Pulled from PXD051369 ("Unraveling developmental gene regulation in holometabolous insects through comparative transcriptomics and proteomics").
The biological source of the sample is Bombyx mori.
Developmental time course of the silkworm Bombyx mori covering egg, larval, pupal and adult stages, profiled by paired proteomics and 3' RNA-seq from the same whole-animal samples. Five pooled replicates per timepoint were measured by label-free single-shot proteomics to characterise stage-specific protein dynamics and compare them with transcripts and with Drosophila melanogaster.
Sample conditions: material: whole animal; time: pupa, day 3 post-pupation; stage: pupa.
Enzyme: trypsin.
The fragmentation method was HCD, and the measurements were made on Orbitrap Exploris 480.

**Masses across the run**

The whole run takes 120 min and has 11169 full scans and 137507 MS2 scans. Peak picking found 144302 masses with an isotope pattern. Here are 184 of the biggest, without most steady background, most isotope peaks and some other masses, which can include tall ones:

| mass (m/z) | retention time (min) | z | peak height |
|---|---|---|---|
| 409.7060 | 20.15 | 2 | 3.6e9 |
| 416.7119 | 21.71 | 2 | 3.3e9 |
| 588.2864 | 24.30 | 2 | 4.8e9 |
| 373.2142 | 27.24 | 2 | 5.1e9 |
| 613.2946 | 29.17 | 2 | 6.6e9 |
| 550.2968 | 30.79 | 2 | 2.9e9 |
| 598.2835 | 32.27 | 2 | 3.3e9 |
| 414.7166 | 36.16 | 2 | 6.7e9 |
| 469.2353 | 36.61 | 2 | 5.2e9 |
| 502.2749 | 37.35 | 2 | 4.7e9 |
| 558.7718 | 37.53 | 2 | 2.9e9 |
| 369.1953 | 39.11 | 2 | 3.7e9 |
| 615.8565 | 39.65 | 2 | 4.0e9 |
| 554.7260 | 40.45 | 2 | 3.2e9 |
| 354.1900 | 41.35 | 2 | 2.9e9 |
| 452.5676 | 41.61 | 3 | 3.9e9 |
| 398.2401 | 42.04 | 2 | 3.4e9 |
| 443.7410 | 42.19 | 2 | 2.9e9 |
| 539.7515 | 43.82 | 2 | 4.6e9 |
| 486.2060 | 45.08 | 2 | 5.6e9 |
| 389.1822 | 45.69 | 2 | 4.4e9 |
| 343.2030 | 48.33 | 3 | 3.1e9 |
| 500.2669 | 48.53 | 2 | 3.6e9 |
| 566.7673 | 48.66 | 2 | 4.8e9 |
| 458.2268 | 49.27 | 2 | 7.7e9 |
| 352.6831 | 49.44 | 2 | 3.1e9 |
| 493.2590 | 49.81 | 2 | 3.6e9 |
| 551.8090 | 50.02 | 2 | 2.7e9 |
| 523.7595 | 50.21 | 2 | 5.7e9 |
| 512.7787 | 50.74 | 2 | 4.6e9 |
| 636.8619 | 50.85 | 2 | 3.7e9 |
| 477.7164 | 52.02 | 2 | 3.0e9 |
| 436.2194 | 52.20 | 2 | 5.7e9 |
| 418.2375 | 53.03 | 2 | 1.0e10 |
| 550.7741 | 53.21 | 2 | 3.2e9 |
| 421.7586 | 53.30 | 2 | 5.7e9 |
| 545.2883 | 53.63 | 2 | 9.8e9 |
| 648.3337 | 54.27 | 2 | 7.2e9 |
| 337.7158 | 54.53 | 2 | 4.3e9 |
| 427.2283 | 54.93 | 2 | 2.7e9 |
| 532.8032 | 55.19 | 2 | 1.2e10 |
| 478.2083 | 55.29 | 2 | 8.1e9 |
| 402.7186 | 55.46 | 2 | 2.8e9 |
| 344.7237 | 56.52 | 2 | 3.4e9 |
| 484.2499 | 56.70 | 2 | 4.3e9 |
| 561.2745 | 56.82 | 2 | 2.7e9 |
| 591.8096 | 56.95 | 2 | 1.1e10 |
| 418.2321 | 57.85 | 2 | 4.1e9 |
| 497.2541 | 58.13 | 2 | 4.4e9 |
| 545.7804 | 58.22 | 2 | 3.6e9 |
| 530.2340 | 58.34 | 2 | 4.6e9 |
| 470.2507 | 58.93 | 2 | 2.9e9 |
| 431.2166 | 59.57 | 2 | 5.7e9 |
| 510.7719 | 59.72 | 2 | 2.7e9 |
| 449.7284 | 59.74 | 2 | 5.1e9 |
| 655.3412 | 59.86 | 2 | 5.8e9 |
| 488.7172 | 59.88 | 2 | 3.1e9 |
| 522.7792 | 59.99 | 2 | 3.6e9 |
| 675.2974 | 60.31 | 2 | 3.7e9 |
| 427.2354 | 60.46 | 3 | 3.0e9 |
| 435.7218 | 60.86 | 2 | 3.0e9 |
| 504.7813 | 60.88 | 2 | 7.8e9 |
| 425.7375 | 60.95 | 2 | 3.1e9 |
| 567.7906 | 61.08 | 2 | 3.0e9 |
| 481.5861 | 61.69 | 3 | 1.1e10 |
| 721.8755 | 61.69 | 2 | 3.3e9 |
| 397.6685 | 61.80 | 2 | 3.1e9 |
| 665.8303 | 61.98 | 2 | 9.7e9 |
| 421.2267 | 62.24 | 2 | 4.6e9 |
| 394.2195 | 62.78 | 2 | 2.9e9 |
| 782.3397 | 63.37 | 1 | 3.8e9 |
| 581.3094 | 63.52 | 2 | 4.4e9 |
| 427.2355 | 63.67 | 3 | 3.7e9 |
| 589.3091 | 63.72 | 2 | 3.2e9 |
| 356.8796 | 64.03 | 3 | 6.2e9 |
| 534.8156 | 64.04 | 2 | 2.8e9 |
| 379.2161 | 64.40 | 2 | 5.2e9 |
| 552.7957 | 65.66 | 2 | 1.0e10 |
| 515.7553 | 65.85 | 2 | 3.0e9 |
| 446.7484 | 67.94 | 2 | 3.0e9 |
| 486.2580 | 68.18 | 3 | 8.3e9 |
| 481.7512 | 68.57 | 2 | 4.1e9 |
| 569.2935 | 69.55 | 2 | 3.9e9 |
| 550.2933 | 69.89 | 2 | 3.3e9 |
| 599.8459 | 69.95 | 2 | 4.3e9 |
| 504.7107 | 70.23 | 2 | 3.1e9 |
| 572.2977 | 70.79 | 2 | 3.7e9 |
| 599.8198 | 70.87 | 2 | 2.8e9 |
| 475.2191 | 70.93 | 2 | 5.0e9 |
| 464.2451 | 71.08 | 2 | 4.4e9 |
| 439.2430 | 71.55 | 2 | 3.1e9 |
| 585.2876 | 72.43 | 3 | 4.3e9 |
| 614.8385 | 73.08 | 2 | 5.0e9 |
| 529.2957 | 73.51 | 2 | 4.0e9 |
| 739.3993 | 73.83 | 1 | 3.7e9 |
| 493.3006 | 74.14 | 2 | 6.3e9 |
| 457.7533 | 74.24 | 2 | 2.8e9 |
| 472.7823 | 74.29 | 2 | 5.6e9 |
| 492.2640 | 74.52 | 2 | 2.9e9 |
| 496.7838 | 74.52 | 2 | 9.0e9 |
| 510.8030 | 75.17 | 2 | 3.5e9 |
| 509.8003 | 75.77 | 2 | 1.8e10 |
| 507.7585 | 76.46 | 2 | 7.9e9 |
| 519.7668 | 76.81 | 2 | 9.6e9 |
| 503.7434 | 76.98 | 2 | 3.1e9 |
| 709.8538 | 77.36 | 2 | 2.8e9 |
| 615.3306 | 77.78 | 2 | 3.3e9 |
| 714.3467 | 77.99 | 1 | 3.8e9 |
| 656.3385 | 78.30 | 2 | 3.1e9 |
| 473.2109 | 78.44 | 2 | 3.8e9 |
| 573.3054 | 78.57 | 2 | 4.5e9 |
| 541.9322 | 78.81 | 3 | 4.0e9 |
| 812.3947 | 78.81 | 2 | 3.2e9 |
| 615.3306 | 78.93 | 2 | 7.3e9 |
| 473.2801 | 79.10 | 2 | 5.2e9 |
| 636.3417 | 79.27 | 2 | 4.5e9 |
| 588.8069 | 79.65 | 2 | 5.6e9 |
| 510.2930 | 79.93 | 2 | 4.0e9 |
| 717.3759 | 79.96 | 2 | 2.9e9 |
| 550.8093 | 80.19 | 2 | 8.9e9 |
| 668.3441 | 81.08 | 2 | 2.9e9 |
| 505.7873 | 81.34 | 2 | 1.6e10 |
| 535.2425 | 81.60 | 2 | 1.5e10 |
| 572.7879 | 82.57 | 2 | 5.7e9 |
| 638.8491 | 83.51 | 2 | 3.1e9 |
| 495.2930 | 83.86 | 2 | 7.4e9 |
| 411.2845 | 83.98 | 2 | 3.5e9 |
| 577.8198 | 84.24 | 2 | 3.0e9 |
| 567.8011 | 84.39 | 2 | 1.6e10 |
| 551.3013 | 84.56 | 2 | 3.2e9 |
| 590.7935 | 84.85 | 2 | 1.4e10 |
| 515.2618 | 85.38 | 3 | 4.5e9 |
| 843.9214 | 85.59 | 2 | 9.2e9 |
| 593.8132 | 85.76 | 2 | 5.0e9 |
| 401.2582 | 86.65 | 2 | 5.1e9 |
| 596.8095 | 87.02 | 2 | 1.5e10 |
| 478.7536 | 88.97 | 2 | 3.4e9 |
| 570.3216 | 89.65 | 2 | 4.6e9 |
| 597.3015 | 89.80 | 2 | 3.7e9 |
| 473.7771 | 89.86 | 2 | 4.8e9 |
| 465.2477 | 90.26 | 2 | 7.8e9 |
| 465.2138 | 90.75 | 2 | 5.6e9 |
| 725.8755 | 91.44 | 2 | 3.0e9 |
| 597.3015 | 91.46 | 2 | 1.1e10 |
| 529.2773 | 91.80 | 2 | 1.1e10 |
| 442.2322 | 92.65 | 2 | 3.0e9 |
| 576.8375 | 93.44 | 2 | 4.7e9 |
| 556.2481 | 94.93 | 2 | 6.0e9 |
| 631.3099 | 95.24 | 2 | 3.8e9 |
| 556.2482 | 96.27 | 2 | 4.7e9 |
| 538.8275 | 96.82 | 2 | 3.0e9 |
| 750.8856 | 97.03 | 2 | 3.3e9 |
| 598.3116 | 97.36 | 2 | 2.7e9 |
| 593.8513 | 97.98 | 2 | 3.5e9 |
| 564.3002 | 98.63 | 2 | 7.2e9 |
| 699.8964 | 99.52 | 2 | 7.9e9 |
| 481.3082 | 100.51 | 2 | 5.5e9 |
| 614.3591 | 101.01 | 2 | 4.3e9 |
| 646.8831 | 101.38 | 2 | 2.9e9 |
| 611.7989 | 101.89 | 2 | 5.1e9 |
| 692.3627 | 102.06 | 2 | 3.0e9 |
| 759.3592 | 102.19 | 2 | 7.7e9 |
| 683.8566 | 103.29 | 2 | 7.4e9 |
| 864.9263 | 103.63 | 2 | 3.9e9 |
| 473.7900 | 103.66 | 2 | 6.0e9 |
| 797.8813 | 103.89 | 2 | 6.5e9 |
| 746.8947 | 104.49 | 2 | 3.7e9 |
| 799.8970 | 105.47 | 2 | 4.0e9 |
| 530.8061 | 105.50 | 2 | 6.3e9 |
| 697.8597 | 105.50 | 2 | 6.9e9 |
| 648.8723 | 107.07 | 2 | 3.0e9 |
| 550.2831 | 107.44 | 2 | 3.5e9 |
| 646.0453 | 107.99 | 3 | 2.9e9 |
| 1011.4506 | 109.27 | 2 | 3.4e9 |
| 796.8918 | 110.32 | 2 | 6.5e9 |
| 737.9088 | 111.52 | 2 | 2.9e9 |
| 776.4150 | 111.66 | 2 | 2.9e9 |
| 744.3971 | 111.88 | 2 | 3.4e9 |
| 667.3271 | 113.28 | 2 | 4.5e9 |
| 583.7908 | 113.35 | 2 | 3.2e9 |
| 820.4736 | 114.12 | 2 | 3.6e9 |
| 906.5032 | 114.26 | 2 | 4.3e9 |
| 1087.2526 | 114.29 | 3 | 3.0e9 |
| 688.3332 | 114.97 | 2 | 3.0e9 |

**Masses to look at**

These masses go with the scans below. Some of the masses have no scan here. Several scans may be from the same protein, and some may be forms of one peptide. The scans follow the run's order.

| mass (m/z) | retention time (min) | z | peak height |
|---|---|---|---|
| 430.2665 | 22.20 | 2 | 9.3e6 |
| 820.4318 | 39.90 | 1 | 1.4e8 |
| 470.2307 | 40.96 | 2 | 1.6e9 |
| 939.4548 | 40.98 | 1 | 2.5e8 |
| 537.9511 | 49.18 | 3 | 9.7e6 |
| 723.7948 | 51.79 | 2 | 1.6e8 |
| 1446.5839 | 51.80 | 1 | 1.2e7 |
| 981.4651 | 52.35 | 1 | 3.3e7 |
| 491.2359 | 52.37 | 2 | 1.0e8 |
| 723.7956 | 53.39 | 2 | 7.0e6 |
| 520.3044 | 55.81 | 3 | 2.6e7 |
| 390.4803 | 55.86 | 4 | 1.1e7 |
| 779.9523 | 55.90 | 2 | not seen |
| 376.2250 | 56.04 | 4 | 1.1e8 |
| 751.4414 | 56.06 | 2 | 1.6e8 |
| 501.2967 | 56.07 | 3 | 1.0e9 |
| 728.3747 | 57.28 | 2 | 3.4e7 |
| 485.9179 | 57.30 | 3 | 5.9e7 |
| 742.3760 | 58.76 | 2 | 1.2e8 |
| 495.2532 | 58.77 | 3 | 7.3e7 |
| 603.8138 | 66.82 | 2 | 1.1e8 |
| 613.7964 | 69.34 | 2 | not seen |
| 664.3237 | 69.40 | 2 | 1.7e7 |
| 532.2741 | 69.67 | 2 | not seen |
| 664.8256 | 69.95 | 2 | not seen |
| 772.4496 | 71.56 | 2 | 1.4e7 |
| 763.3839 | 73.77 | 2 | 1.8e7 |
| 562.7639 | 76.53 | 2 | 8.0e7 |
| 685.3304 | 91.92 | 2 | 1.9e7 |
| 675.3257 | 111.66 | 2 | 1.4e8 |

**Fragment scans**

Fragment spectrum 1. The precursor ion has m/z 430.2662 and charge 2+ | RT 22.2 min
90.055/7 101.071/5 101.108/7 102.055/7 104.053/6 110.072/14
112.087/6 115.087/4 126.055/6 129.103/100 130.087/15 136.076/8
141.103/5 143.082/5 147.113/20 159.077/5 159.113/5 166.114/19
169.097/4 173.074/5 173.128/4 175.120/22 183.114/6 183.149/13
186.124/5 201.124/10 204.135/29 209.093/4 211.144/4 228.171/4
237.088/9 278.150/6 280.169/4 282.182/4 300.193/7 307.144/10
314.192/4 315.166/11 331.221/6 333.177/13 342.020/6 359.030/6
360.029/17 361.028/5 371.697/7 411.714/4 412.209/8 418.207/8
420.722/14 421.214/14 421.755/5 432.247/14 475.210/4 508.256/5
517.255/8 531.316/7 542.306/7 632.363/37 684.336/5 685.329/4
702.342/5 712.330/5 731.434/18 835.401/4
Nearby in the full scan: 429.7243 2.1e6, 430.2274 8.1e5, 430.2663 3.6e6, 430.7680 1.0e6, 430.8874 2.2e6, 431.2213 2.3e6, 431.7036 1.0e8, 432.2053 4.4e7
Assigned peaks: 147.11: y1, 204.14: y2, 333.18: y3, 432.25: y4, 531.32: y5, 632.36: y6, 731.43: y7, 228.17: b2, 129.10: y1-H2O, 130.09: y1-NH3, 186.12: y2-H2O, 315.17: y3-H2O, 211.14: b2-NH3, 101.11: a1, 421.76: prec-NH3++, 282.18: VTV-H2O internal, 300.19: VTV internal, 102.06: Imm-E
Ranking:
  KVTVVEGK 99%
Protein: Hemolin (C4PAW6)

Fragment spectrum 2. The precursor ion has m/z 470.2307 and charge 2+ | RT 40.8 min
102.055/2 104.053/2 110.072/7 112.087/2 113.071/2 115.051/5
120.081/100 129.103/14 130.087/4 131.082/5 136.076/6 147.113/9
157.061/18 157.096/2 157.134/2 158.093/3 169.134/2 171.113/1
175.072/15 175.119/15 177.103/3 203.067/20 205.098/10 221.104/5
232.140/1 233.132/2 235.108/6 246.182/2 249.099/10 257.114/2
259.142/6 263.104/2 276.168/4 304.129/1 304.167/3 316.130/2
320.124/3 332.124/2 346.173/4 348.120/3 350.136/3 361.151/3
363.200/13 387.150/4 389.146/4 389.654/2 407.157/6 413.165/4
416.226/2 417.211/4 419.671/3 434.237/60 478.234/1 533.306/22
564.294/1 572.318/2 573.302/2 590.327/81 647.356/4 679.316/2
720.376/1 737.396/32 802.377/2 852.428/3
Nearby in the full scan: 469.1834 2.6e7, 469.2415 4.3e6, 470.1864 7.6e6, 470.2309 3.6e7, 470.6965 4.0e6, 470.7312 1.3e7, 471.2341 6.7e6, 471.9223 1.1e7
Assigned peaks: 175.12: y1, 276.17: y2, 363.20: y3, 434.24: y4, 533.31: y5, 590.33: y6, 737.40: y7, 852.43: y8, 203.07: b2, 350.14: b3, 407.16: b4, 158.09: y1-NH3, 259.14: y2-NH3, 346.17: y3-NH3, 416.23: y4-H2O, 417.21: y4-NH3, 572.32: y6-H2O, 573.30: y6-NH3, 720.38: y7-NH3, 332.12: b3-H2O, 389.15: b4-H2O, 175.07: a2, 129.10: GV-CO internal, 157.10: GV internal, 171.11: VA internal, 177.10: FG-CO internal, 205.10: FG internal, 235.11: DF-CO internal, 263.10: DF internal, 304.17: FGV internal, 320.12: DFG internal, 112.09: Imm-R-NH3, 120.08: Imm-F
Ranking:
  SDFGVASTR 99%
Protein: Hemolin (C4PAW6)

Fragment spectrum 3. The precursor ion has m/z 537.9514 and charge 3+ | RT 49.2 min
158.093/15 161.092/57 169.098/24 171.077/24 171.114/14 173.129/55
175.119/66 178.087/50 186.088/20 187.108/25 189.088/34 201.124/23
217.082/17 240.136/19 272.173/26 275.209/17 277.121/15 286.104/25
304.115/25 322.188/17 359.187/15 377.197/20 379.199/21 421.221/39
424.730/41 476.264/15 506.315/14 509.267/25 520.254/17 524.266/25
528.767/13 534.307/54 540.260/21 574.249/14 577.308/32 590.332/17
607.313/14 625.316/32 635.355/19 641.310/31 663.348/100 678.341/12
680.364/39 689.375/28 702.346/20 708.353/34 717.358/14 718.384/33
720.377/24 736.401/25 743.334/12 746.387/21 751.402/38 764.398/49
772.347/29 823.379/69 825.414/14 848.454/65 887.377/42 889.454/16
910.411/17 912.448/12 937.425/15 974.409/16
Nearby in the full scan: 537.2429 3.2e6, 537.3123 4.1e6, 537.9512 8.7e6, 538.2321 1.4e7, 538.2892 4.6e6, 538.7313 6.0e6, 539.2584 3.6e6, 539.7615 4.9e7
Assigned peaks: 275.21: y2, 680.36: y5, 751.40: y6, 848.45: y7, 424.73: y7++, 421.22: b3, 534.31: b4, 663.35: b5, 764.40: b6, 746.39: b6-H2O, 635.36: a5, 736.40: a6, 574.25: PAFEE internal, 702.35: PAFEEK internal
Ranking:
  RTYIETPAFEEKK 99%
Protein: Hemolin (C4PAW6)
Another precursor seems to contribute: TSDM(ox)TFMAR [z=2] - 175.12: y1, 189.09: b2, 304.12: b3, 377.20: y3, 524.27: y4, 625.32: y5, 772.35: y6, 887.38: y7, 974.41: y8

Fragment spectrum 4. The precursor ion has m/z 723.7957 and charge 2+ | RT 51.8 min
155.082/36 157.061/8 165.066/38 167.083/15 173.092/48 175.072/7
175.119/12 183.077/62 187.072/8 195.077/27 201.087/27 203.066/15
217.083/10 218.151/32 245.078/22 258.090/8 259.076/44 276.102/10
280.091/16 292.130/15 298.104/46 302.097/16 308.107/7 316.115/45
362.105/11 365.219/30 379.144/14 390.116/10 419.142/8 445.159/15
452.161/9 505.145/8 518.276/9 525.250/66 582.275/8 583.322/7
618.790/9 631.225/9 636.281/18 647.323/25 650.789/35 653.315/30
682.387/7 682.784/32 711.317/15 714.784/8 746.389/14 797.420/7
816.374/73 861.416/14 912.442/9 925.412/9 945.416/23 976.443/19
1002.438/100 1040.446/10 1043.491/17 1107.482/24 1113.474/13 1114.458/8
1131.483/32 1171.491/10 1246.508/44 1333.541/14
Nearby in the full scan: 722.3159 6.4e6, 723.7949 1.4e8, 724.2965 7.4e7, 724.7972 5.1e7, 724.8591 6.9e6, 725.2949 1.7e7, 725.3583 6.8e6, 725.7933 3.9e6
Assigned peaks: 218.15: y2, 365.22: y3, 525.25: y4, 653.32: y5, 816.37: y6, 945.42: y7, 1002.44: y8, 1131.48: y9, 1246.51: y10, 1333.54: y11, 201.09: b2, 316.12: b3, 445.16: b4, 631.23: b6, 636.28: y5-NH3, 1113.47: y9-H2O, 1114.46: y9-NH3, 183.08: b2-H2O, 298.10: b3-H2O, 173.09: a2, 175.07: SD-CO internal, 187.07: EG internal, 203.07: SD internal, 217.08: DE-CO internal, 245.08: DE internal, 292.13: YQ internal, 302.10: DEG internal, 308.11: C(cam)F internal, 379.14: C(cam)FA internal, 452.16: YQC(cam) internal
Ranking:
  (ac)-ASDEGEYQC(cam)FAK 90%
Protein: Hemolin (C4PAW6)

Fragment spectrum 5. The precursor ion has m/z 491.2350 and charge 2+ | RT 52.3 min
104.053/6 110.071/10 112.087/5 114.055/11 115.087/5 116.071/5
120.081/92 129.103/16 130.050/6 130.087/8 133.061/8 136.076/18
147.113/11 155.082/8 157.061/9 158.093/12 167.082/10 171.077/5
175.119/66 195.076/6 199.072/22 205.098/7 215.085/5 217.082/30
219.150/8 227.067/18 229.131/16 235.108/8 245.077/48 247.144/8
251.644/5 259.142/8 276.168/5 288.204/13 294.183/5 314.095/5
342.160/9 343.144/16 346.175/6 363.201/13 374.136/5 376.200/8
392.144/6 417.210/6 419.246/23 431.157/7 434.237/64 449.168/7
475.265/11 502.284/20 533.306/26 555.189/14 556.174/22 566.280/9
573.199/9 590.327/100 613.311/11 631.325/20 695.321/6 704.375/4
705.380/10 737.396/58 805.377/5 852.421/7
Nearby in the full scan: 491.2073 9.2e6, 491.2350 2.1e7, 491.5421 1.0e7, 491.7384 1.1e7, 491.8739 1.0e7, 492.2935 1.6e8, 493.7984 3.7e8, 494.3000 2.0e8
Relative to scan 2, this peptide measures about 42.01 Da heavier. Shared peaks include that scan's y1, y2, y3, y4, y5, y6, y7 and y8. Moved by the same mass: scan 2's b2 to 245.08, b3 to 392.14, b4 to 449.17.
Assigned peaks: 175.12: y1, 276.17: y2, 363.20: y3, 434.24: y4, 533.31: y5, 590.33: y6, 737.40: y7, 852.42: y8, 130.05: b1, 245.08: b2, 392.14: b3, 449.17: b4, 158.09: y1-NH3, 259.14: y2-NH3, 346.18: y3-NH3, 417.21: y4-NH3, 227.07: b2-H2O, 374.14: b3-H2O, 431.16: b4-H2O, 217.08: a2, 205.10: FG internal, 112.09: Imm-R-NH3, 120.08: Imm-F
Ranking:
  (ac)-SDFGVASTR 85%
Protein: Hemolin (C4PAW6)

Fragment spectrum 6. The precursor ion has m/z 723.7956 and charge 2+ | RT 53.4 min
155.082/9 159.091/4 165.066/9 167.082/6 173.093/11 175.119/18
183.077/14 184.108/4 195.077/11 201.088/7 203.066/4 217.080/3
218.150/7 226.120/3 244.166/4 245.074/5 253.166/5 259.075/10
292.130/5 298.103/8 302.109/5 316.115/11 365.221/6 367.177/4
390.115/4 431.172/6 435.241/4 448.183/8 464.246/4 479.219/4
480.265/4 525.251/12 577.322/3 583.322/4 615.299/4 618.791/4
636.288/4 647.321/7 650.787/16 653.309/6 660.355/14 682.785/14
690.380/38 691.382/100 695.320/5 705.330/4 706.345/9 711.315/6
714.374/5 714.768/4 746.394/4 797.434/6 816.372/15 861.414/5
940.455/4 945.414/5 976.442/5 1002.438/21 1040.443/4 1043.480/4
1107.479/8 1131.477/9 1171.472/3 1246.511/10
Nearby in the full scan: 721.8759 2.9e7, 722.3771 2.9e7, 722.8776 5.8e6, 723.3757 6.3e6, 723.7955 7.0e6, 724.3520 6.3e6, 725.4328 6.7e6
Same precursor as scan 4, but 2 min later. Recurring here: scan 4's y3, y4, y5, y6, y7, y8, y9 and y10.
Assigned peaks: 218.15: y2, 365.22: y3, 525.25: y4, 653.31: y5, 816.37: y6, 945.41: y7, 1002.44: y8, 1131.48: y9, 1246.51: y10, 201.09: b2, 316.12: b3, 636.29: y5-NH3, 183.08: b2-H2O, 298.10: b3-H2O, 173.09: a2
Ranking:
  (ac)-ASDEGEYQC(cam)FAK 85%
Protein: Hemolin (C4PAW6)

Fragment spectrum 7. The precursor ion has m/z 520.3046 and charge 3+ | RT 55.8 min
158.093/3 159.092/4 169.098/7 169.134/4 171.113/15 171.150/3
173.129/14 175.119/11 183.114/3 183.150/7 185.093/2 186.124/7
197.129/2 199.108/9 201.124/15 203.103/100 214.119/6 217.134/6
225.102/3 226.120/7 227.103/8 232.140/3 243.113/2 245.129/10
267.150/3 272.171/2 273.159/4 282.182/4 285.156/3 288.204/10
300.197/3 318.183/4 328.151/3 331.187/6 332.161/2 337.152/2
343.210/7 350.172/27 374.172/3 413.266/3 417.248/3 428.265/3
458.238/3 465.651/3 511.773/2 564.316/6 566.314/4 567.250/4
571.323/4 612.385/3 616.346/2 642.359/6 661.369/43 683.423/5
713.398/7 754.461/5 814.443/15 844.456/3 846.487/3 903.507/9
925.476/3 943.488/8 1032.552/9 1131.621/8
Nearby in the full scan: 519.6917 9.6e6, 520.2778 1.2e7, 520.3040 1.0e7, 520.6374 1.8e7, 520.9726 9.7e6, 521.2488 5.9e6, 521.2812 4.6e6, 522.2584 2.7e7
Compared with scan 1, this peptide measures about 699.37 Da heavier. Moved by the same mass: that scan's y1 to 846.49 (y6 here), y2 to 903.51 (y7 here), y3 to 1032.55 (y8 here), y4 to 1131.62 (y9 here).
Assigned peaks: 175.12: y1, 288.20: y2, 417.25: y3, 564.32: y4, 661.37: y5, 331.19: y5++, 846.49: y6, 903.51: y7, 1032.55: y8, 1131.62: y9, 566.31: y9++, 158.09: y1-NH3, 374.17: PFE internal
Ranking:
  KVTVVEGK(cam)PFELR 90%
Protein: Hemolin (C4PAW6)

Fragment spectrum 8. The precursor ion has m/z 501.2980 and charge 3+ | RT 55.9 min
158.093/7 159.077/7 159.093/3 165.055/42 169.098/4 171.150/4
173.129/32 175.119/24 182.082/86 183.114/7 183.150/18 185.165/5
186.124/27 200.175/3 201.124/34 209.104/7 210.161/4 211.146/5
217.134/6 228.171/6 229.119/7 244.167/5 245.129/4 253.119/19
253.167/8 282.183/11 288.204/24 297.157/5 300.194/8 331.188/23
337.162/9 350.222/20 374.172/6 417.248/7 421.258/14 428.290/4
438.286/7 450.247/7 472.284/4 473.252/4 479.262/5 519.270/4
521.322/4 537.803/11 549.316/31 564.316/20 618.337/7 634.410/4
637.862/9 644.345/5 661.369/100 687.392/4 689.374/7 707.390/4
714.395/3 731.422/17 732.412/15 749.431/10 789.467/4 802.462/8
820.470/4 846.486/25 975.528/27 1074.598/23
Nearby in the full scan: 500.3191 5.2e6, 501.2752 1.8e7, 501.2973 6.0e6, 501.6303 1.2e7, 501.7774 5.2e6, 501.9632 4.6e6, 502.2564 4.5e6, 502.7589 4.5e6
Against scan 7, the neutral mass is about 57.02 Da lighter. Shared peaks include that scan's y1, y2, y3, y4, y5 and y5++. Moved by the same mass, divided by the ion's charge: that scan's y6 to 789.47, y7 to 846.49, y8 to 975.53, y9 to 1074.60, y9++ to 537.80.
Assigned peaks: 175.12: y1, 288.20: y2, 417.25: y3, 564.32: y4, 661.37: y5, 331.19: y5++, 789.47: y6, 846.49: y7, 975.53: y8, 1074.60: y9, 537.80: y9++, 637.86: y11++, 687.39: y12++, 228.17: b2, 428.29: b4, 421.26: b8++, 158.09: y1-NH3, 644.35: y5-NH3, 479.26: y8-H2O++, 210.16: b2-H2O, 211.15: b2-NH3, 200.18: a2, 173.13: VT-CO internal, 183.11: VT-H2O internal, 186.12: GK internal, 201.12: VT internal, 217.13: PF-CO internal, 229.12: VE internal, 245.13: PF internal, 282.18: VTV-H2O internal, 300.19: VTV internal, 374.17: PFE internal
Ranking:
  KVTVVEGKPFELR 99%
Protein: Hemolin (C4PAW6)

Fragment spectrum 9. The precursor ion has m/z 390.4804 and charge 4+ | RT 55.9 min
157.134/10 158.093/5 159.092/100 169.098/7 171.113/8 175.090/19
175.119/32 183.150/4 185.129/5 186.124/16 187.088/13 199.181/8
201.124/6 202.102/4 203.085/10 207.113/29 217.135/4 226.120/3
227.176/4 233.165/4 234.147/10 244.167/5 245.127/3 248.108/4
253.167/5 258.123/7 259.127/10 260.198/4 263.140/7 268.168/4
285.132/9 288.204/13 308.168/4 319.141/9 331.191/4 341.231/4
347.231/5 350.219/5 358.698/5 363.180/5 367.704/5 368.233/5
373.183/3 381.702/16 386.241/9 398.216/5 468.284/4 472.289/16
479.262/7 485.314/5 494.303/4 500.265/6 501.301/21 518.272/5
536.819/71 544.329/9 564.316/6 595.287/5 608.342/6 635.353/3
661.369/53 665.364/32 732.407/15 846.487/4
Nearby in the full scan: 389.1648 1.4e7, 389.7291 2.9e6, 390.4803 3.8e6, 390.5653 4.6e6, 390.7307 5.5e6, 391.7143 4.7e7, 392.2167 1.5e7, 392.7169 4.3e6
Assigned peaks: 175.12: y1, 288.20: y2, 564.32: y4, 661.37: y5, 331.19: y5++, 846.49: y7, 386.24: b3, 485.31: b4, 158.09: y1-NH3, 479.26: y8-H2O++, 268.17: b2-NH3, 368.23: b3-H2O, 468.28: b4-NH3
Ranking:
  K(cam)VTVVEGKPFELR 50%
  (cam)-KVTVVEGKPFELR 40%
Protein: Hemolin (C4PAW6)

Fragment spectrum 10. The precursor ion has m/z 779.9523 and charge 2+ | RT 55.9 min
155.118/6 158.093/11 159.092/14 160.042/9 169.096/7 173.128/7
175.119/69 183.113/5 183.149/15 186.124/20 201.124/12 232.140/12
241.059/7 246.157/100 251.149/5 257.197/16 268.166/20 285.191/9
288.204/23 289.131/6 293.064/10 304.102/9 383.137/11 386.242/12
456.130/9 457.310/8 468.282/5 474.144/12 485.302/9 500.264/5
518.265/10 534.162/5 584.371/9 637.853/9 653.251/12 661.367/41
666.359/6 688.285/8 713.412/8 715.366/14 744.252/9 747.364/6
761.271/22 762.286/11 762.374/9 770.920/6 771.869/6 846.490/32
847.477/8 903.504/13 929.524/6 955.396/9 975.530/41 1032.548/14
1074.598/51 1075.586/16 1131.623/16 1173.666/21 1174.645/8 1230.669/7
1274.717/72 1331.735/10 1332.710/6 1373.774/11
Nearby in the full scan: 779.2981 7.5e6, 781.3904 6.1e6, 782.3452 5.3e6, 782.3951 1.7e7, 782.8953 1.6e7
Same neutral mass as scan 7, at another charge and at about the same time. A modification may sit on another residue here, which would move the fragments between the two sites. The peaks in common include scan 7's y1, y2 and y5.
Assigned peaks: 175.12: y1, 288.20: y2, 661.37: y5, 846.49: y7, 975.53: y8, 1074.60: y9, 1173.67: y10, 1274.72: y11, 637.85: y11++, 1373.77: y12, 285.19: b2, 386.24: b3, 485.30: b4, 584.37: b5, 713.41: b6, 158.09: y1-NH3, 268.17: b2-NH3, 468.28: b4-NH3, 257.20: a2, 173.13: VT-CO internal, 183.11: VT-H2O internal, 186.12: GK internal, 201.12: VT internal
Ranking:
  K(cam)VTVVEGKPFELR 70%
  (cam)-KVTVVEGKPFELR 15%
Protein: Hemolin (C4PAW6)

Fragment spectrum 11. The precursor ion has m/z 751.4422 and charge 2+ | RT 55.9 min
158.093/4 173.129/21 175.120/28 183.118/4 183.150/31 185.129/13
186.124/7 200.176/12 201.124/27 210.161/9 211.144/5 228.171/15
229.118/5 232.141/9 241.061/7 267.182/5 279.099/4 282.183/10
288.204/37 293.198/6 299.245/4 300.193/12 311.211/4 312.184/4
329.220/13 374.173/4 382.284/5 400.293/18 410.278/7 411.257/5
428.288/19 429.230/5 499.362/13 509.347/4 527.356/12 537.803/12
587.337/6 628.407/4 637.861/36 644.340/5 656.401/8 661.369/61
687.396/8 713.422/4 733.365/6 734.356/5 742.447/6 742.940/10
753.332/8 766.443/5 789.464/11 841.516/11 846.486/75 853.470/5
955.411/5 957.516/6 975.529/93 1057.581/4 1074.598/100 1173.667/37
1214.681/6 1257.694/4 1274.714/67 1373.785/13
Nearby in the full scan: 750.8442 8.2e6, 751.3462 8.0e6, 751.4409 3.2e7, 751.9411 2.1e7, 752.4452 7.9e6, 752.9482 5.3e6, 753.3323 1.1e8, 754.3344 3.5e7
The same neutral mass as scan 8, in a different charge state and at about the same time. Recurring here: scan 8's y5, y6, y7, y8, y9, y9++, y11++ and y12++.
Assigned peaks: 175.12: y1, 288.20: y2, 661.37: y5, 789.46: y6, 846.49: y7, 975.53: y8, 1074.60: y9, 537.80: y9++, 1173.67: y10, 587.34: y10++, 1274.71: y11, 637.86: y11++, 1373.79: y12, 687.40: y12++, 228.17: b2, 329.22: b3, 428.29: b4, 527.36: b5, 656.40: b6, 713.42: b7, 841.52: b8, 1214.68: b11, 158.09: y1-NH3, 644.34: y5-NH3, 957.52: y8-H2O, 1057.58: y9-NH3, 1257.69: y11-NH3, 210.16: b2-H2O, 211.14: b2-NH3, 311.21: b3-H2O, 410.28: b4-H2O, 509.35: b5-H2O, 200.18: a2, 400.29: a4, 499.36: a5, 628.41: a6, 173.13: VT-CO internal, 186.12: GK internal, 201.12: VT internal, 229.12: VE internal, 282.18: VTV-H2O internal, 300.19: VTV internal, 374.17: PFE internal
Ranking:
  KVTVVEGKPFELR 99%
Protein: Hemolin (C4PAW6)

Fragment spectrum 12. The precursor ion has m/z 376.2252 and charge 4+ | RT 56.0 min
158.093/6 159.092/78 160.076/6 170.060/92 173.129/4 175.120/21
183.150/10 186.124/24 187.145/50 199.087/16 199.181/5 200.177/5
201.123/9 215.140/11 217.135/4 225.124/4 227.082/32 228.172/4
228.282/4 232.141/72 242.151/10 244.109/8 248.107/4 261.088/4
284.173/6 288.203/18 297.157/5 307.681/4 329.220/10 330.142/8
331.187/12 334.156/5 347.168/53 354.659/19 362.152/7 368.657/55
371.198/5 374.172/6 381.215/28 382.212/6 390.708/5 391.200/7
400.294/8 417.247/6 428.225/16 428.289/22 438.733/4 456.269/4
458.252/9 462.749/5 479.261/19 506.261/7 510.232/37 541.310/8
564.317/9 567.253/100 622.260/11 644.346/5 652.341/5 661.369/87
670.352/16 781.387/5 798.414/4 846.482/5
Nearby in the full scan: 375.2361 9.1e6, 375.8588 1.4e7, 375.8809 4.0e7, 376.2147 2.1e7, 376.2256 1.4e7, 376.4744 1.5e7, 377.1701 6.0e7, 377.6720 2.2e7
Same neutral mass as scan 8, in a different charge state and at about the same time. Recurring here: scan 8's b4, y1, y2, y3, y4, y5, y5++ and y7.
Assigned peaks: 175.12: y1, 288.20: y2, 417.25: y3, 564.32: y4, 661.37: y5, 331.19: y5++, 846.48: y7, 228.17: b2, 329.22: b3, 428.29: b4, 158.09: y1-NH3, 644.35: y5-NH3, 479.26: y8-H2O++, 200.18: a2, 400.29: a4, 374.17: PFE internal
Ranking:
  KVTVVEGKPFELR 99%
Protein: Hemolin (C4PAW6)

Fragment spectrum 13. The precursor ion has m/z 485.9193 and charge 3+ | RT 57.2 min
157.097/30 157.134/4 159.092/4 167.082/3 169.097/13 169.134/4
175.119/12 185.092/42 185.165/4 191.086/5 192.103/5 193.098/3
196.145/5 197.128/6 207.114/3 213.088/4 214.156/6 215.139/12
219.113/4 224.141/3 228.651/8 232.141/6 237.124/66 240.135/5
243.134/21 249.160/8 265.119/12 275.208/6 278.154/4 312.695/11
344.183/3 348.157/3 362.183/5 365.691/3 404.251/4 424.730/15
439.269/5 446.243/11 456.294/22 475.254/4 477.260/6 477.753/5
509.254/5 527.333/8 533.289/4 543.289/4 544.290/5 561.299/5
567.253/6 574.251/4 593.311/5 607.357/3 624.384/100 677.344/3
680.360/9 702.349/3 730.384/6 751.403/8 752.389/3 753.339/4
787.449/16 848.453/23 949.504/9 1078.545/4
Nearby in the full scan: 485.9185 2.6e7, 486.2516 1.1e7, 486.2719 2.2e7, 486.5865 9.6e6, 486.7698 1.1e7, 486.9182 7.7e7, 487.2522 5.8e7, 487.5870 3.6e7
Relative to scan 3, this peptide measures about 156.10 Da lighter. Shared peaks include that scan's y2, y5, y6, y7 and y7++. Shifted by that mass: that scan's b3 to 265.12 (b2 here).
Assigned peaks: 275.21: y2, 404.25: y3, 533.29: y4, 680.36: y5, 751.40: y6, 848.45: y7, 424.73: y7++, 949.50: y8, 475.25: y8++, 1078.55: y9, 265.12: b2, 237.12: a2, 344.18: IET internal, 348.16: AFE internal, 574.25: PAFEE internal, 702.35: PAFEEK internal
Ranking:
  TYIETPAFEEKK 99%
Protein: Hemolin (C4PAW6)

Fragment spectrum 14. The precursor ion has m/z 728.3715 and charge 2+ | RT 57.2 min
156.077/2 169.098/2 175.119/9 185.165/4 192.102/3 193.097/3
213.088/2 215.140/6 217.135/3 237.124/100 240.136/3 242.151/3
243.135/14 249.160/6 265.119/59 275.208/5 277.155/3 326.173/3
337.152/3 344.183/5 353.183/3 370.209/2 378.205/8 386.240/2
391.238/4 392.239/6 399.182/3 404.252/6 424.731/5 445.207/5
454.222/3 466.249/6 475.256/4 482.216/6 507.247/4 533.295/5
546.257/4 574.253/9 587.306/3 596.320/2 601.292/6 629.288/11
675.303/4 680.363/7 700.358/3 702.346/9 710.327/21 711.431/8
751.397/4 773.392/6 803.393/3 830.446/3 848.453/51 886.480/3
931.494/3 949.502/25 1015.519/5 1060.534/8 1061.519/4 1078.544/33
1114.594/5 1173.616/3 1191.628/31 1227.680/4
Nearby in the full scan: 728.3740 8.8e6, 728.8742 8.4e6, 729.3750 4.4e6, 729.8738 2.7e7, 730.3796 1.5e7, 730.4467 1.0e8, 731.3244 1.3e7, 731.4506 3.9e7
Same neutral mass as scan 13, at another charge and at about the same time. Shared peaks include that scan's y4, y5, y6, y7, y7++, y8, y8++ and y9.
Assigned peaks: 275.21: y2, 404.25: y3, 533.30: y4, 680.36: y5, 751.40: y6, 848.45: y7, 424.73: y7++, 949.50: y8, 475.26: y8++, 1078.54: y9, 1191.63: y10, 596.32: y10++, 265.12: b2, 378.21: b3, 507.25: b4, 386.24: y3-H2O, 830.45: y7-H2O, 931.49: y8-H2O, 466.25: y8-H2O++, 1060.53: y9-H2O, 1061.52: y9-NH3, 1173.62: y10-H2O, 237.12: a2, 169.10: PA internal, 215.14: IE-CO internal, 243.14: IE internal, 249.16: YI-CO internal, 277.16: YI internal, 326.17: IET-H2O internal, 344.18: IET internal, 445.21: PAFE internal, 574.25: PAFEE internal, 702.35: PAFEEK internal
Ranking:
  TYIETPAFEEKK 99%
Protein: Hemolin (C4PAW6)

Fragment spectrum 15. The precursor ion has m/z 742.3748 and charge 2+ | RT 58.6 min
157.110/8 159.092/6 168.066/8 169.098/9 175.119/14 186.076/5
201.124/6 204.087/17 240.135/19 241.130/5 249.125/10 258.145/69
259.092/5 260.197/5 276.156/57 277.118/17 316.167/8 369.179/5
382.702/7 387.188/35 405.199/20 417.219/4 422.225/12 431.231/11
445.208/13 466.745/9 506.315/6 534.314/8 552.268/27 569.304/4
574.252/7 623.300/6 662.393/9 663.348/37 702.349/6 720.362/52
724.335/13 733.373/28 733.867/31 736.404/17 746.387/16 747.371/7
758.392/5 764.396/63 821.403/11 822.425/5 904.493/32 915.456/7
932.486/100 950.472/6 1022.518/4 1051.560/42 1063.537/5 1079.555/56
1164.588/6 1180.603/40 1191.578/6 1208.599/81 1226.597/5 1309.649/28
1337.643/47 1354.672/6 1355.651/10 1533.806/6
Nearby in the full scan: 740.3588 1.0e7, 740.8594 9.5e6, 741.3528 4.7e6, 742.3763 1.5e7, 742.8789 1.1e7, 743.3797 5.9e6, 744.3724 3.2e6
Compared with scan 3, the neutral mass is about 128.10 Da lighter. Shared peaks include scan 3's b5 and b6. Moved by the same mass: scan 3's y5 to 552.27 (y4 here), y6 to 623.30 (y5 here), y7 to 720.36 (y6 here).
Assigned peaks: 276.16: y2, 405.20: y3, 552.27: y4, 623.30: y5, 720.36: y6, 821.40: y7, 1063.54: y9, 1226.60: y10, 663.35: b5, 764.40: b6, 382.70: b6++, 431.23: b7++, 932.49: b8, 466.75: b8++, 1079.56: b9, 1208.60: b10, 1337.64: b11, 258.15: y2-H2O, 387.19: y3-H2O, 702.35: y6-H2O, 241.13: b2-NH3, 746.39: b6-H2O, 747.37: b6-NH3, 422.23: b7-H2O++, 915.46: b8-NH3, 1191.58: b10-NH3, 736.40: a6, 904.49: a8, 1051.56: a9, 1180.60: a10, 1309.65: a11, 733.37: prec-H2O++, 733.87: prec-NH3++, 169.10: PA internal, 249.13: FE-CO internal, 259.09: EE internal, 277.12: FE internal, 316.17: PAF internal, 445.21: PAFE internal, 574.25: PAFEE internal
Ranking:
  RTYIETPAFEEK 99%
Protein: Hemolin (C4PAW6)

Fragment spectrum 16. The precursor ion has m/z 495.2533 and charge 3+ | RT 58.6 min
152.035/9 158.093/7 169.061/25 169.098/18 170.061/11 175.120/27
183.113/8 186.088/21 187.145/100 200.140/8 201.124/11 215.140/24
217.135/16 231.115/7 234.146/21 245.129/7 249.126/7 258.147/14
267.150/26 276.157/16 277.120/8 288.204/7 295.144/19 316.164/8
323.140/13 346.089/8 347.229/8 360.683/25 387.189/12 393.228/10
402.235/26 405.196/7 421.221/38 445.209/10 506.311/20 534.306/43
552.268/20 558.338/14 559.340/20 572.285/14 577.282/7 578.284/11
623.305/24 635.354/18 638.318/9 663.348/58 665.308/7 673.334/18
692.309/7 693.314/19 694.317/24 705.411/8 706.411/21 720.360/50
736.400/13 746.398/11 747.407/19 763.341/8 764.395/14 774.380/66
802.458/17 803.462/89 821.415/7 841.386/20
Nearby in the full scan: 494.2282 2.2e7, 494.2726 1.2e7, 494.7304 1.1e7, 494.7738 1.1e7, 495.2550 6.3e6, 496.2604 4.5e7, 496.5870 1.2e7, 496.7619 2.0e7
The same neutral mass as scan 15, at another charge and at about the same time. Shared peaks include scan 15's b5, b6, y2, y3, y4, y5 and y6.
Assigned peaks: 276.16: y2, 405.20: y3, 552.27: y4, 623.31: y5, 720.36: y6, 360.68: y6++, 421.22: b3, 534.31: b4, 663.35: b5, 764.40: b6, 258.15: y2-H2O, 387.19: y3-H2O, 393.23: a3, 506.31: a4, 635.35: a5, 736.40: a6, 316.16: PAF internal, 445.21: PAFE internal
Ranking:
  RTYIETPAFEEK 99%
Protein: Hemolin (C4PAW6)

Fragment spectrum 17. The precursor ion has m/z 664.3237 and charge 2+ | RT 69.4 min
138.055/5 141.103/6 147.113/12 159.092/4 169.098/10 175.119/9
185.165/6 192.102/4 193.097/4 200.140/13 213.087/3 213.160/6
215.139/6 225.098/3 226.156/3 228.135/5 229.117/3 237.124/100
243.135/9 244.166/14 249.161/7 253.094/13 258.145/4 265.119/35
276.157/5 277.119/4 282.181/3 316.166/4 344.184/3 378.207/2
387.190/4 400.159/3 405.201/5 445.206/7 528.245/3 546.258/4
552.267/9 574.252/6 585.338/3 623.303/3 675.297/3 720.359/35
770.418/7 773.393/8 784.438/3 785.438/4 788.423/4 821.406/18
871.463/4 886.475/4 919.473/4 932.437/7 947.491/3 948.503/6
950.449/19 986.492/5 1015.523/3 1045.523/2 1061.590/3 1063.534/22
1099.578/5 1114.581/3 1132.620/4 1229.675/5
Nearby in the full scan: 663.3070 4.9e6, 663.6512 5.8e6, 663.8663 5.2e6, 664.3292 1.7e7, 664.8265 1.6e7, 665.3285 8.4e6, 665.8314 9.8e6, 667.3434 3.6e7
Against scan 14, this peptide measures about 128.10 Da lighter. Recurring here: scan 14's b2 and b3. Shifted by that mass: scan 14's y2 to 147.11 (y1 here), y3 to 276.16 (y2 here), y4 to 405.20 (y3 here), y5 to 552.27 (y4 here), y6 to 623.30 (y5 here).
Assigned peaks: 147.11: y1, 276.16: y2, 405.20: y3, 552.27: y4, 623.30: y5, 720.36: y6, 821.41: y7, 950.45: y8, 1063.53: y9, 265.12: b2, 378.21: b3, 258.15: y2-H2O, 387.19: y3-H2O, 932.44: y8-H2O, 1045.52: y9-H2O, 237.12: a2, 141.10: PA-CO internal, 169.10: PA internal, 215.14: IE-CO internal, 243.14: IE internal, 277.12: FE internal, 316.17: PAF internal, 344.18: IET internal, 445.21: PAFE internal, 574.25: PAFEE internal
Ranking:
  TYIETPAFEEK 99%
Protein: Hemolin (C4PAW6)
Another precursor seems to contribute: NILDTPEVAQAR [z=2] - 175.12: y1, 228.14: b2, 770.42: y7, 871.46: y8, 986.49: y9, 1099.58: y10

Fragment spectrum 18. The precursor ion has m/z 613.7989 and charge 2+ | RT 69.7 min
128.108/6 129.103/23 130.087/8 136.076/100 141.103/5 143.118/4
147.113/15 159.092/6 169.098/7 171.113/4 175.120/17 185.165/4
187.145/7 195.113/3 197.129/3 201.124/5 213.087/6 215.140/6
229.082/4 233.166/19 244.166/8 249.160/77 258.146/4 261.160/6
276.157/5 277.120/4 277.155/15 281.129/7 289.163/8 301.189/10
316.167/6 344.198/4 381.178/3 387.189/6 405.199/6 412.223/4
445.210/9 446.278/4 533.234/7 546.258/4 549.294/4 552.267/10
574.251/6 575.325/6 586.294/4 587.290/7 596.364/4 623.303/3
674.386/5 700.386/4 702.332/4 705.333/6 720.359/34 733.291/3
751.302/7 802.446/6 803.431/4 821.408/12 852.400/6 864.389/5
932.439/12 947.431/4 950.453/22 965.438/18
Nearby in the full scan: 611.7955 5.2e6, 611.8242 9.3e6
Compared with scan 17, this peptide measures about 101.05 Da lighter. Recurring here: scan 17's y1, y2, y3, y4, y5, y6, y7 and y8. Moved by the same mass: scan 17's b3 to 277.16 (b2 here).
Assigned peaks: 147.11: y1, 276.16: y2, 405.20: y3, 552.27: y4, 623.30: y5, 720.36: y6, 821.41: y7, 950.45: y8, 277.16: b2, 129.10: y1-H2O, 130.09: y1-NH3, 258.15: y2-H2O, 387.19: y3-H2O, 932.44: y8-H2O, 586.29: b5-H2O, 249.16: a2, 141.10: PA-CO internal, 169.10: PA internal, 277.12: FE internal, 316.17: PAF internal, 445.21: PAFE internal, 574.25: PAFEE internal, 136.08: Imm-Y
Ranking:
  YIETPAFEEK 99%
Protein: Hemolin (C4PAW6)

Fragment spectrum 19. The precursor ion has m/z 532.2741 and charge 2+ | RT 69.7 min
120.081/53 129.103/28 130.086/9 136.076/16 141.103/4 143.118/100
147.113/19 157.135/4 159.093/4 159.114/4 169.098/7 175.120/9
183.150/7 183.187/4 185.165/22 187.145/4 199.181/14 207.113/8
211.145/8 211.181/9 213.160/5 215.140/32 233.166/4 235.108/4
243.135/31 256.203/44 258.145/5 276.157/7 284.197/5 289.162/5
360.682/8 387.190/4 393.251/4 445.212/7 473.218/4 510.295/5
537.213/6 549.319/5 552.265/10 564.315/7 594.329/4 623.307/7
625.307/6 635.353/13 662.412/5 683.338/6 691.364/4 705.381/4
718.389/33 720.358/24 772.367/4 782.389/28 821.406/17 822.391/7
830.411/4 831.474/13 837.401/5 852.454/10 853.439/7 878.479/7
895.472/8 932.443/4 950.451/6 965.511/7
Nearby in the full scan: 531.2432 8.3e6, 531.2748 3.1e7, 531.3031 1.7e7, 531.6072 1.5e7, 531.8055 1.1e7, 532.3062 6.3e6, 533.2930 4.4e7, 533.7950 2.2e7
Relative to scan 18, the neutral mass is about 163.05 Da lighter. Recurring here: scan 18's y1, y2, y4, y5, y6, y7 and y8.
Assigned peaks: 147.11: y1, 276.16: y2, 552.27: y4, 623.31: y5, 720.36: y6, 360.68: y6++, 821.41: y7, 950.45: y8, 243.14: b2, 129.10: y1-H2O, 130.09: y1-NH3, 258.15: y2-H2O, 387.19: y3-H2O, 932.44: y8-H2O, 215.14: a2, 445.21: PAFE internal, 120.08: Imm-F
Ranking:
  IETPAFEEK 90%
Protein: Hemolin (C4PAW6)

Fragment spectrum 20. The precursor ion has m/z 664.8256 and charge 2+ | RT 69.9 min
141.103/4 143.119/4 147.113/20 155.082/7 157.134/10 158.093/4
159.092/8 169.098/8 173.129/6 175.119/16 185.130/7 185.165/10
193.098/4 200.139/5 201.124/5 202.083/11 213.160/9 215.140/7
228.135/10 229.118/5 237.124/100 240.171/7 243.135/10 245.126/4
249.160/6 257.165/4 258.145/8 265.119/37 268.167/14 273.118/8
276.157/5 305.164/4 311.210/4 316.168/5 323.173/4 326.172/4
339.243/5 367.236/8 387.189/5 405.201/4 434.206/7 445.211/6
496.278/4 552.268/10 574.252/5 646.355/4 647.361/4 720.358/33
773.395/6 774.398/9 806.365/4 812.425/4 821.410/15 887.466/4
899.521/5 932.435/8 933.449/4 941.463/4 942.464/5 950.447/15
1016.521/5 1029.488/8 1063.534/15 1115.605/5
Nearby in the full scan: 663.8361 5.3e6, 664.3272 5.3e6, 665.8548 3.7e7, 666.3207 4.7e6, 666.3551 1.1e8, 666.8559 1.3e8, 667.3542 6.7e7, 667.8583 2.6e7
Assigned peaks: 147.11: y1, 276.16: y2, 405.20: y3, 552.27: y4, 720.36: y6, 821.41: y7, 950.45: y8, 1063.53: y9, 265.12: b2, 258.15: y2-H2O, 387.19: y3-H2O, 932.44: y8-H2O, 237.12: a2, 141.10: PA-CO internal, 169.10: PA internal, 215.14: IE-CO internal, 243.14: IE internal, 316.17: PAF internal, 445.21: PAFE internal, 574.25: PAFEE internal
Ranking:
  TYIETPAFEEK isolated at M+1 99%
Protein: Hemolin (C4PAW6)

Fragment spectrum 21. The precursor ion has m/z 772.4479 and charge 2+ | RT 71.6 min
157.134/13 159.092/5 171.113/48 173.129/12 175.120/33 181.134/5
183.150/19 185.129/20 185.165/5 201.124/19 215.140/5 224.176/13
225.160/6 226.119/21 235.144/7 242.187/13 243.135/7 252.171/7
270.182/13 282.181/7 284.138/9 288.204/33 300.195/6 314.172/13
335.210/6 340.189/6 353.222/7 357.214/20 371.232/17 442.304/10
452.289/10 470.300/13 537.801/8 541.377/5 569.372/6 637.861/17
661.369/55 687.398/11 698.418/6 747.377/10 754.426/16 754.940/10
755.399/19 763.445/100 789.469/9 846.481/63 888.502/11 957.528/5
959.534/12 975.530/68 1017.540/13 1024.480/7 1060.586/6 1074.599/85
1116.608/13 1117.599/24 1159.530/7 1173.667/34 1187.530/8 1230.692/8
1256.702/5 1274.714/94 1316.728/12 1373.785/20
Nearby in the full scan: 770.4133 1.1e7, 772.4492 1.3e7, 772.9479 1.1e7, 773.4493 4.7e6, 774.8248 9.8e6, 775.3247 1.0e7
Compared with scan 7, the neutral mass is about 15.01 Da lighter. The peaks in common include scan 7's y1, y2 and y5.
Assigned peaks: 175.12: y1, 288.20: y2, 661.37: y5, 789.47: y6, 846.48: y7, 975.53: y8, 1074.60: y9, 537.80: y9++, 1173.67: y10, 1274.71: y11, 637.86: y11++, 1373.79: y12, 687.40: y12++, 171.11: b1, 270.18: b2, 371.23: b3, 470.30: b4, 569.37: b5, 1256.70: b11, 252.17: b2-H2O, 353.22: b3-H2O, 452.29: b4-H2O, 242.19: a2, 442.30: a4, 541.38: a5, 763.45: prec-H2O++, 173.13: VT-CO internal, 201.12: VT internal, 215.14: EL-CO internal, 243.14: EL internal, 282.18: VTV-H2O internal, 300.20: VTV internal
Ranking:
  (ac)-KVTVVEGKPFELR 90%
Protein: Hemolin (C4PAW6)

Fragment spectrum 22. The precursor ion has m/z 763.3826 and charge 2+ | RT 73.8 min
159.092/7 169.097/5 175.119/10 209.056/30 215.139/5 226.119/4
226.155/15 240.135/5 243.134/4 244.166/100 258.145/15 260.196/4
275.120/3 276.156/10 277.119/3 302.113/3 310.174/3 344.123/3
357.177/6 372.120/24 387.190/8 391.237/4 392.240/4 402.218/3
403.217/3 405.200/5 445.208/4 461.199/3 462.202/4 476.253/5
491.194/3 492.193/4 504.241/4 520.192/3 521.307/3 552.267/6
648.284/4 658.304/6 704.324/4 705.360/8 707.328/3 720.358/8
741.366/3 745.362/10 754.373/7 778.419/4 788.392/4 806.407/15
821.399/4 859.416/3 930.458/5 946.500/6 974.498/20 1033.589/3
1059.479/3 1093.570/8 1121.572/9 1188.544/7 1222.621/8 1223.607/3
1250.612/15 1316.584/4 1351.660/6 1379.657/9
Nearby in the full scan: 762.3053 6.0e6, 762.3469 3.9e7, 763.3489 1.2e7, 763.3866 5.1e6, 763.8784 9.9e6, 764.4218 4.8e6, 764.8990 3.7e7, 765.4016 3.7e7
Relative to scan 16, this peptide measures about 42.01 Da heavier. Recurring here: that scan's y2, y3, y4 and y6. Shifted by that mass: that scan's b5 to 705.36, b6 to 806.41.
Assigned peaks: 276.16: y2, 405.20: y3, 552.27: y4, 720.36: y6, 705.36: b5, 806.41: b6, 974.50: b8, 1121.57: b9, 1250.61: b10, 1379.66: b11, 258.15: y2-H2O, 387.19: y3-H2O, 788.39: b6-H2O, 946.50: a8, 1093.57: a9, 1222.62: a10, 1351.66: a11, 754.37: prec-H2O++, 445.21: PAFE internal
Ranking:
  (ac)-RTYIETPAFEEK 55%
Protein: Hemolin (C4PAW6), if the peptide is right

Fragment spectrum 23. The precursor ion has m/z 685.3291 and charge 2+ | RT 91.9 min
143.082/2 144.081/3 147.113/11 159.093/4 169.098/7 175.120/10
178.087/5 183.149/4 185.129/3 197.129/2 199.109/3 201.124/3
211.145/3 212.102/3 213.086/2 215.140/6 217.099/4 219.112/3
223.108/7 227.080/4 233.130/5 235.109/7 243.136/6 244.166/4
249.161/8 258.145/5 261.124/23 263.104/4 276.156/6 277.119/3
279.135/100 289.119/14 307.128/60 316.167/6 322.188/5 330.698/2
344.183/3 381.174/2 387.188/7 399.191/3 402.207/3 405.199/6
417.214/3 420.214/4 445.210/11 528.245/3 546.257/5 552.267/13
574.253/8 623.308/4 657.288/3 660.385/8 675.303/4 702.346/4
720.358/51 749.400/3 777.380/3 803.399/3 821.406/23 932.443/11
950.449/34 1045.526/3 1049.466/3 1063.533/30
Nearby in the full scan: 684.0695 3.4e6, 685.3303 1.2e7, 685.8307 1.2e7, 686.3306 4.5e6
Against scan 17, this peptide measures about 42.01 Da heavier. Recurring here: that scan's y2, y3, y4, y5, y6, y7, y8 and y9. Shifted by that mass: that scan's b2 to 307.13, b3 to 420.21.
Assigned peaks: 147.11: y1, 276.16: y2, 405.20: y3, 552.27: y4, 623.31: y5, 720.36: y6, 821.41: y7, 950.45: y8, 1063.53: y9, 307.13: b2, 420.21: b3, 258.15: y2-H2O, 387.19: y3-H2O, 702.35: y6-H2O, 803.40: y7-H2O, 932.44: y8-H2O, 1045.53: y9-H2O, 289.12: b2-H2O, 402.21: b3-H2O, 279.14: a2, 169.10: PA internal, 199.11: TP internal, 215.14: IE-CO internal, 219.11: AF internal, 243.14: IE internal, 277.12: FE internal, 316.17: PAF internal, 344.18: IET internal, 399.19: ETPA internal, 417.21: TPAF internal, 445.21: PAFE internal, 574.25: PAFEE internal
Ranking:
  (ac)-TYIETPAFEEK 80%
Protein: Hemolin (C4PAW6), if the peptide is right

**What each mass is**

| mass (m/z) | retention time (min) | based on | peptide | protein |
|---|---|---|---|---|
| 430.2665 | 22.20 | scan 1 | KVTVVEGK | Hemolin (C4PAW6) |
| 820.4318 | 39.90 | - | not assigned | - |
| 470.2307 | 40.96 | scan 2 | SDFGVASTR | Hemolin (C4PAW6) |
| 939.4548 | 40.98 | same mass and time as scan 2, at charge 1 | SDFGVASTR | Hemolin (C4PAW6) |
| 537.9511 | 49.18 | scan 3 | RTYIETPAFEEKK | Hemolin (C4PAW6) |
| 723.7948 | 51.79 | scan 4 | (ac)-ASDEGEYQC(cam)FAK | Hemolin (C4PAW6) |
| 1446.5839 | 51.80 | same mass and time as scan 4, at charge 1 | (ac)-ASDEGEYQC(cam)FAK | Hemolin (C4PAW6) |
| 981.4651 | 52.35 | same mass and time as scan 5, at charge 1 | (ac)-SDFGVASTR | Hemolin (C4PAW6) |
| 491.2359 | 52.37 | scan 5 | (ac)-SDFGVASTR | Hemolin (C4PAW6) |
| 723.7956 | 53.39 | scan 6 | (ac)-ASDEGEYQC(cam)FAK | Hemolin (C4PAW6) |
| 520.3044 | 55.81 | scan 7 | KVTVVEGK(cam)PFELR | Hemolin (C4PAW6) |
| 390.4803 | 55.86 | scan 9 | K(cam)VTVVEGKPFELR (site uncertain) | Hemolin (C4PAW6) |
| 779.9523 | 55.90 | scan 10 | K(cam)VTVVEGKPFELR (site uncertain) | Hemolin (C4PAW6) |
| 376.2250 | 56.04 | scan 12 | KVTVVEGKPFELR | Hemolin (C4PAW6) |
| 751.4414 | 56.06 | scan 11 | KVTVVEGKPFELR | Hemolin (C4PAW6) |
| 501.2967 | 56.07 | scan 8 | KVTVVEGKPFELR | Hemolin (C4PAW6) |
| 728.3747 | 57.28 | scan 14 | TYIETPAFEEKK | Hemolin (C4PAW6) |
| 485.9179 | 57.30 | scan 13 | TYIETPAFEEKK | Hemolin (C4PAW6) |
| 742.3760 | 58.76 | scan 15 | RTYIETPAFEEK | Hemolin (C4PAW6) |
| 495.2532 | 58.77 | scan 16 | RTYIETPAFEEK | Hemolin (C4PAW6) |
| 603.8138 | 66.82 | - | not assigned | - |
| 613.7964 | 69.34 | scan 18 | YIETPAFEEK | Hemolin (C4PAW6) |
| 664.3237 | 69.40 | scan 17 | TYIETPAFEEK | Hemolin (C4PAW6) |
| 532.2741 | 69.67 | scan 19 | IETPAFEEK | Hemolin (C4PAW6) |
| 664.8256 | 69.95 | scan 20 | TYIETPAFEEK isolated at M+1 | Hemolin (C4PAW6) |
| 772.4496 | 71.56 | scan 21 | (ac)-KVTVVEGKPFELR | Hemolin (C4PAW6) |
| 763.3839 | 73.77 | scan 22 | (ac)-RTYIETPAFEEK (uncertain) | Hemolin (C4PAW6), if the peptide is right |
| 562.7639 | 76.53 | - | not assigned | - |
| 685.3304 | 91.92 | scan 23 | (ac)-TYIETPAFEEK (uncertain) | Hemolin (C4PAW6), if the peptide is right |
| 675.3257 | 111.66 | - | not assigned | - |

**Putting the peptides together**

- Scans 1, 2, 3, 4, 5, 6, 7, 8, 9, 10, 11, 12, 13, 14, 15, 16, 17, 18, 19, 20 and 21: 10 peptides of Hemolin (C4PAW6). These scans cover residues 91-111 and 117-141 of its 410 residues. Scans 22 and 23 may belong here too.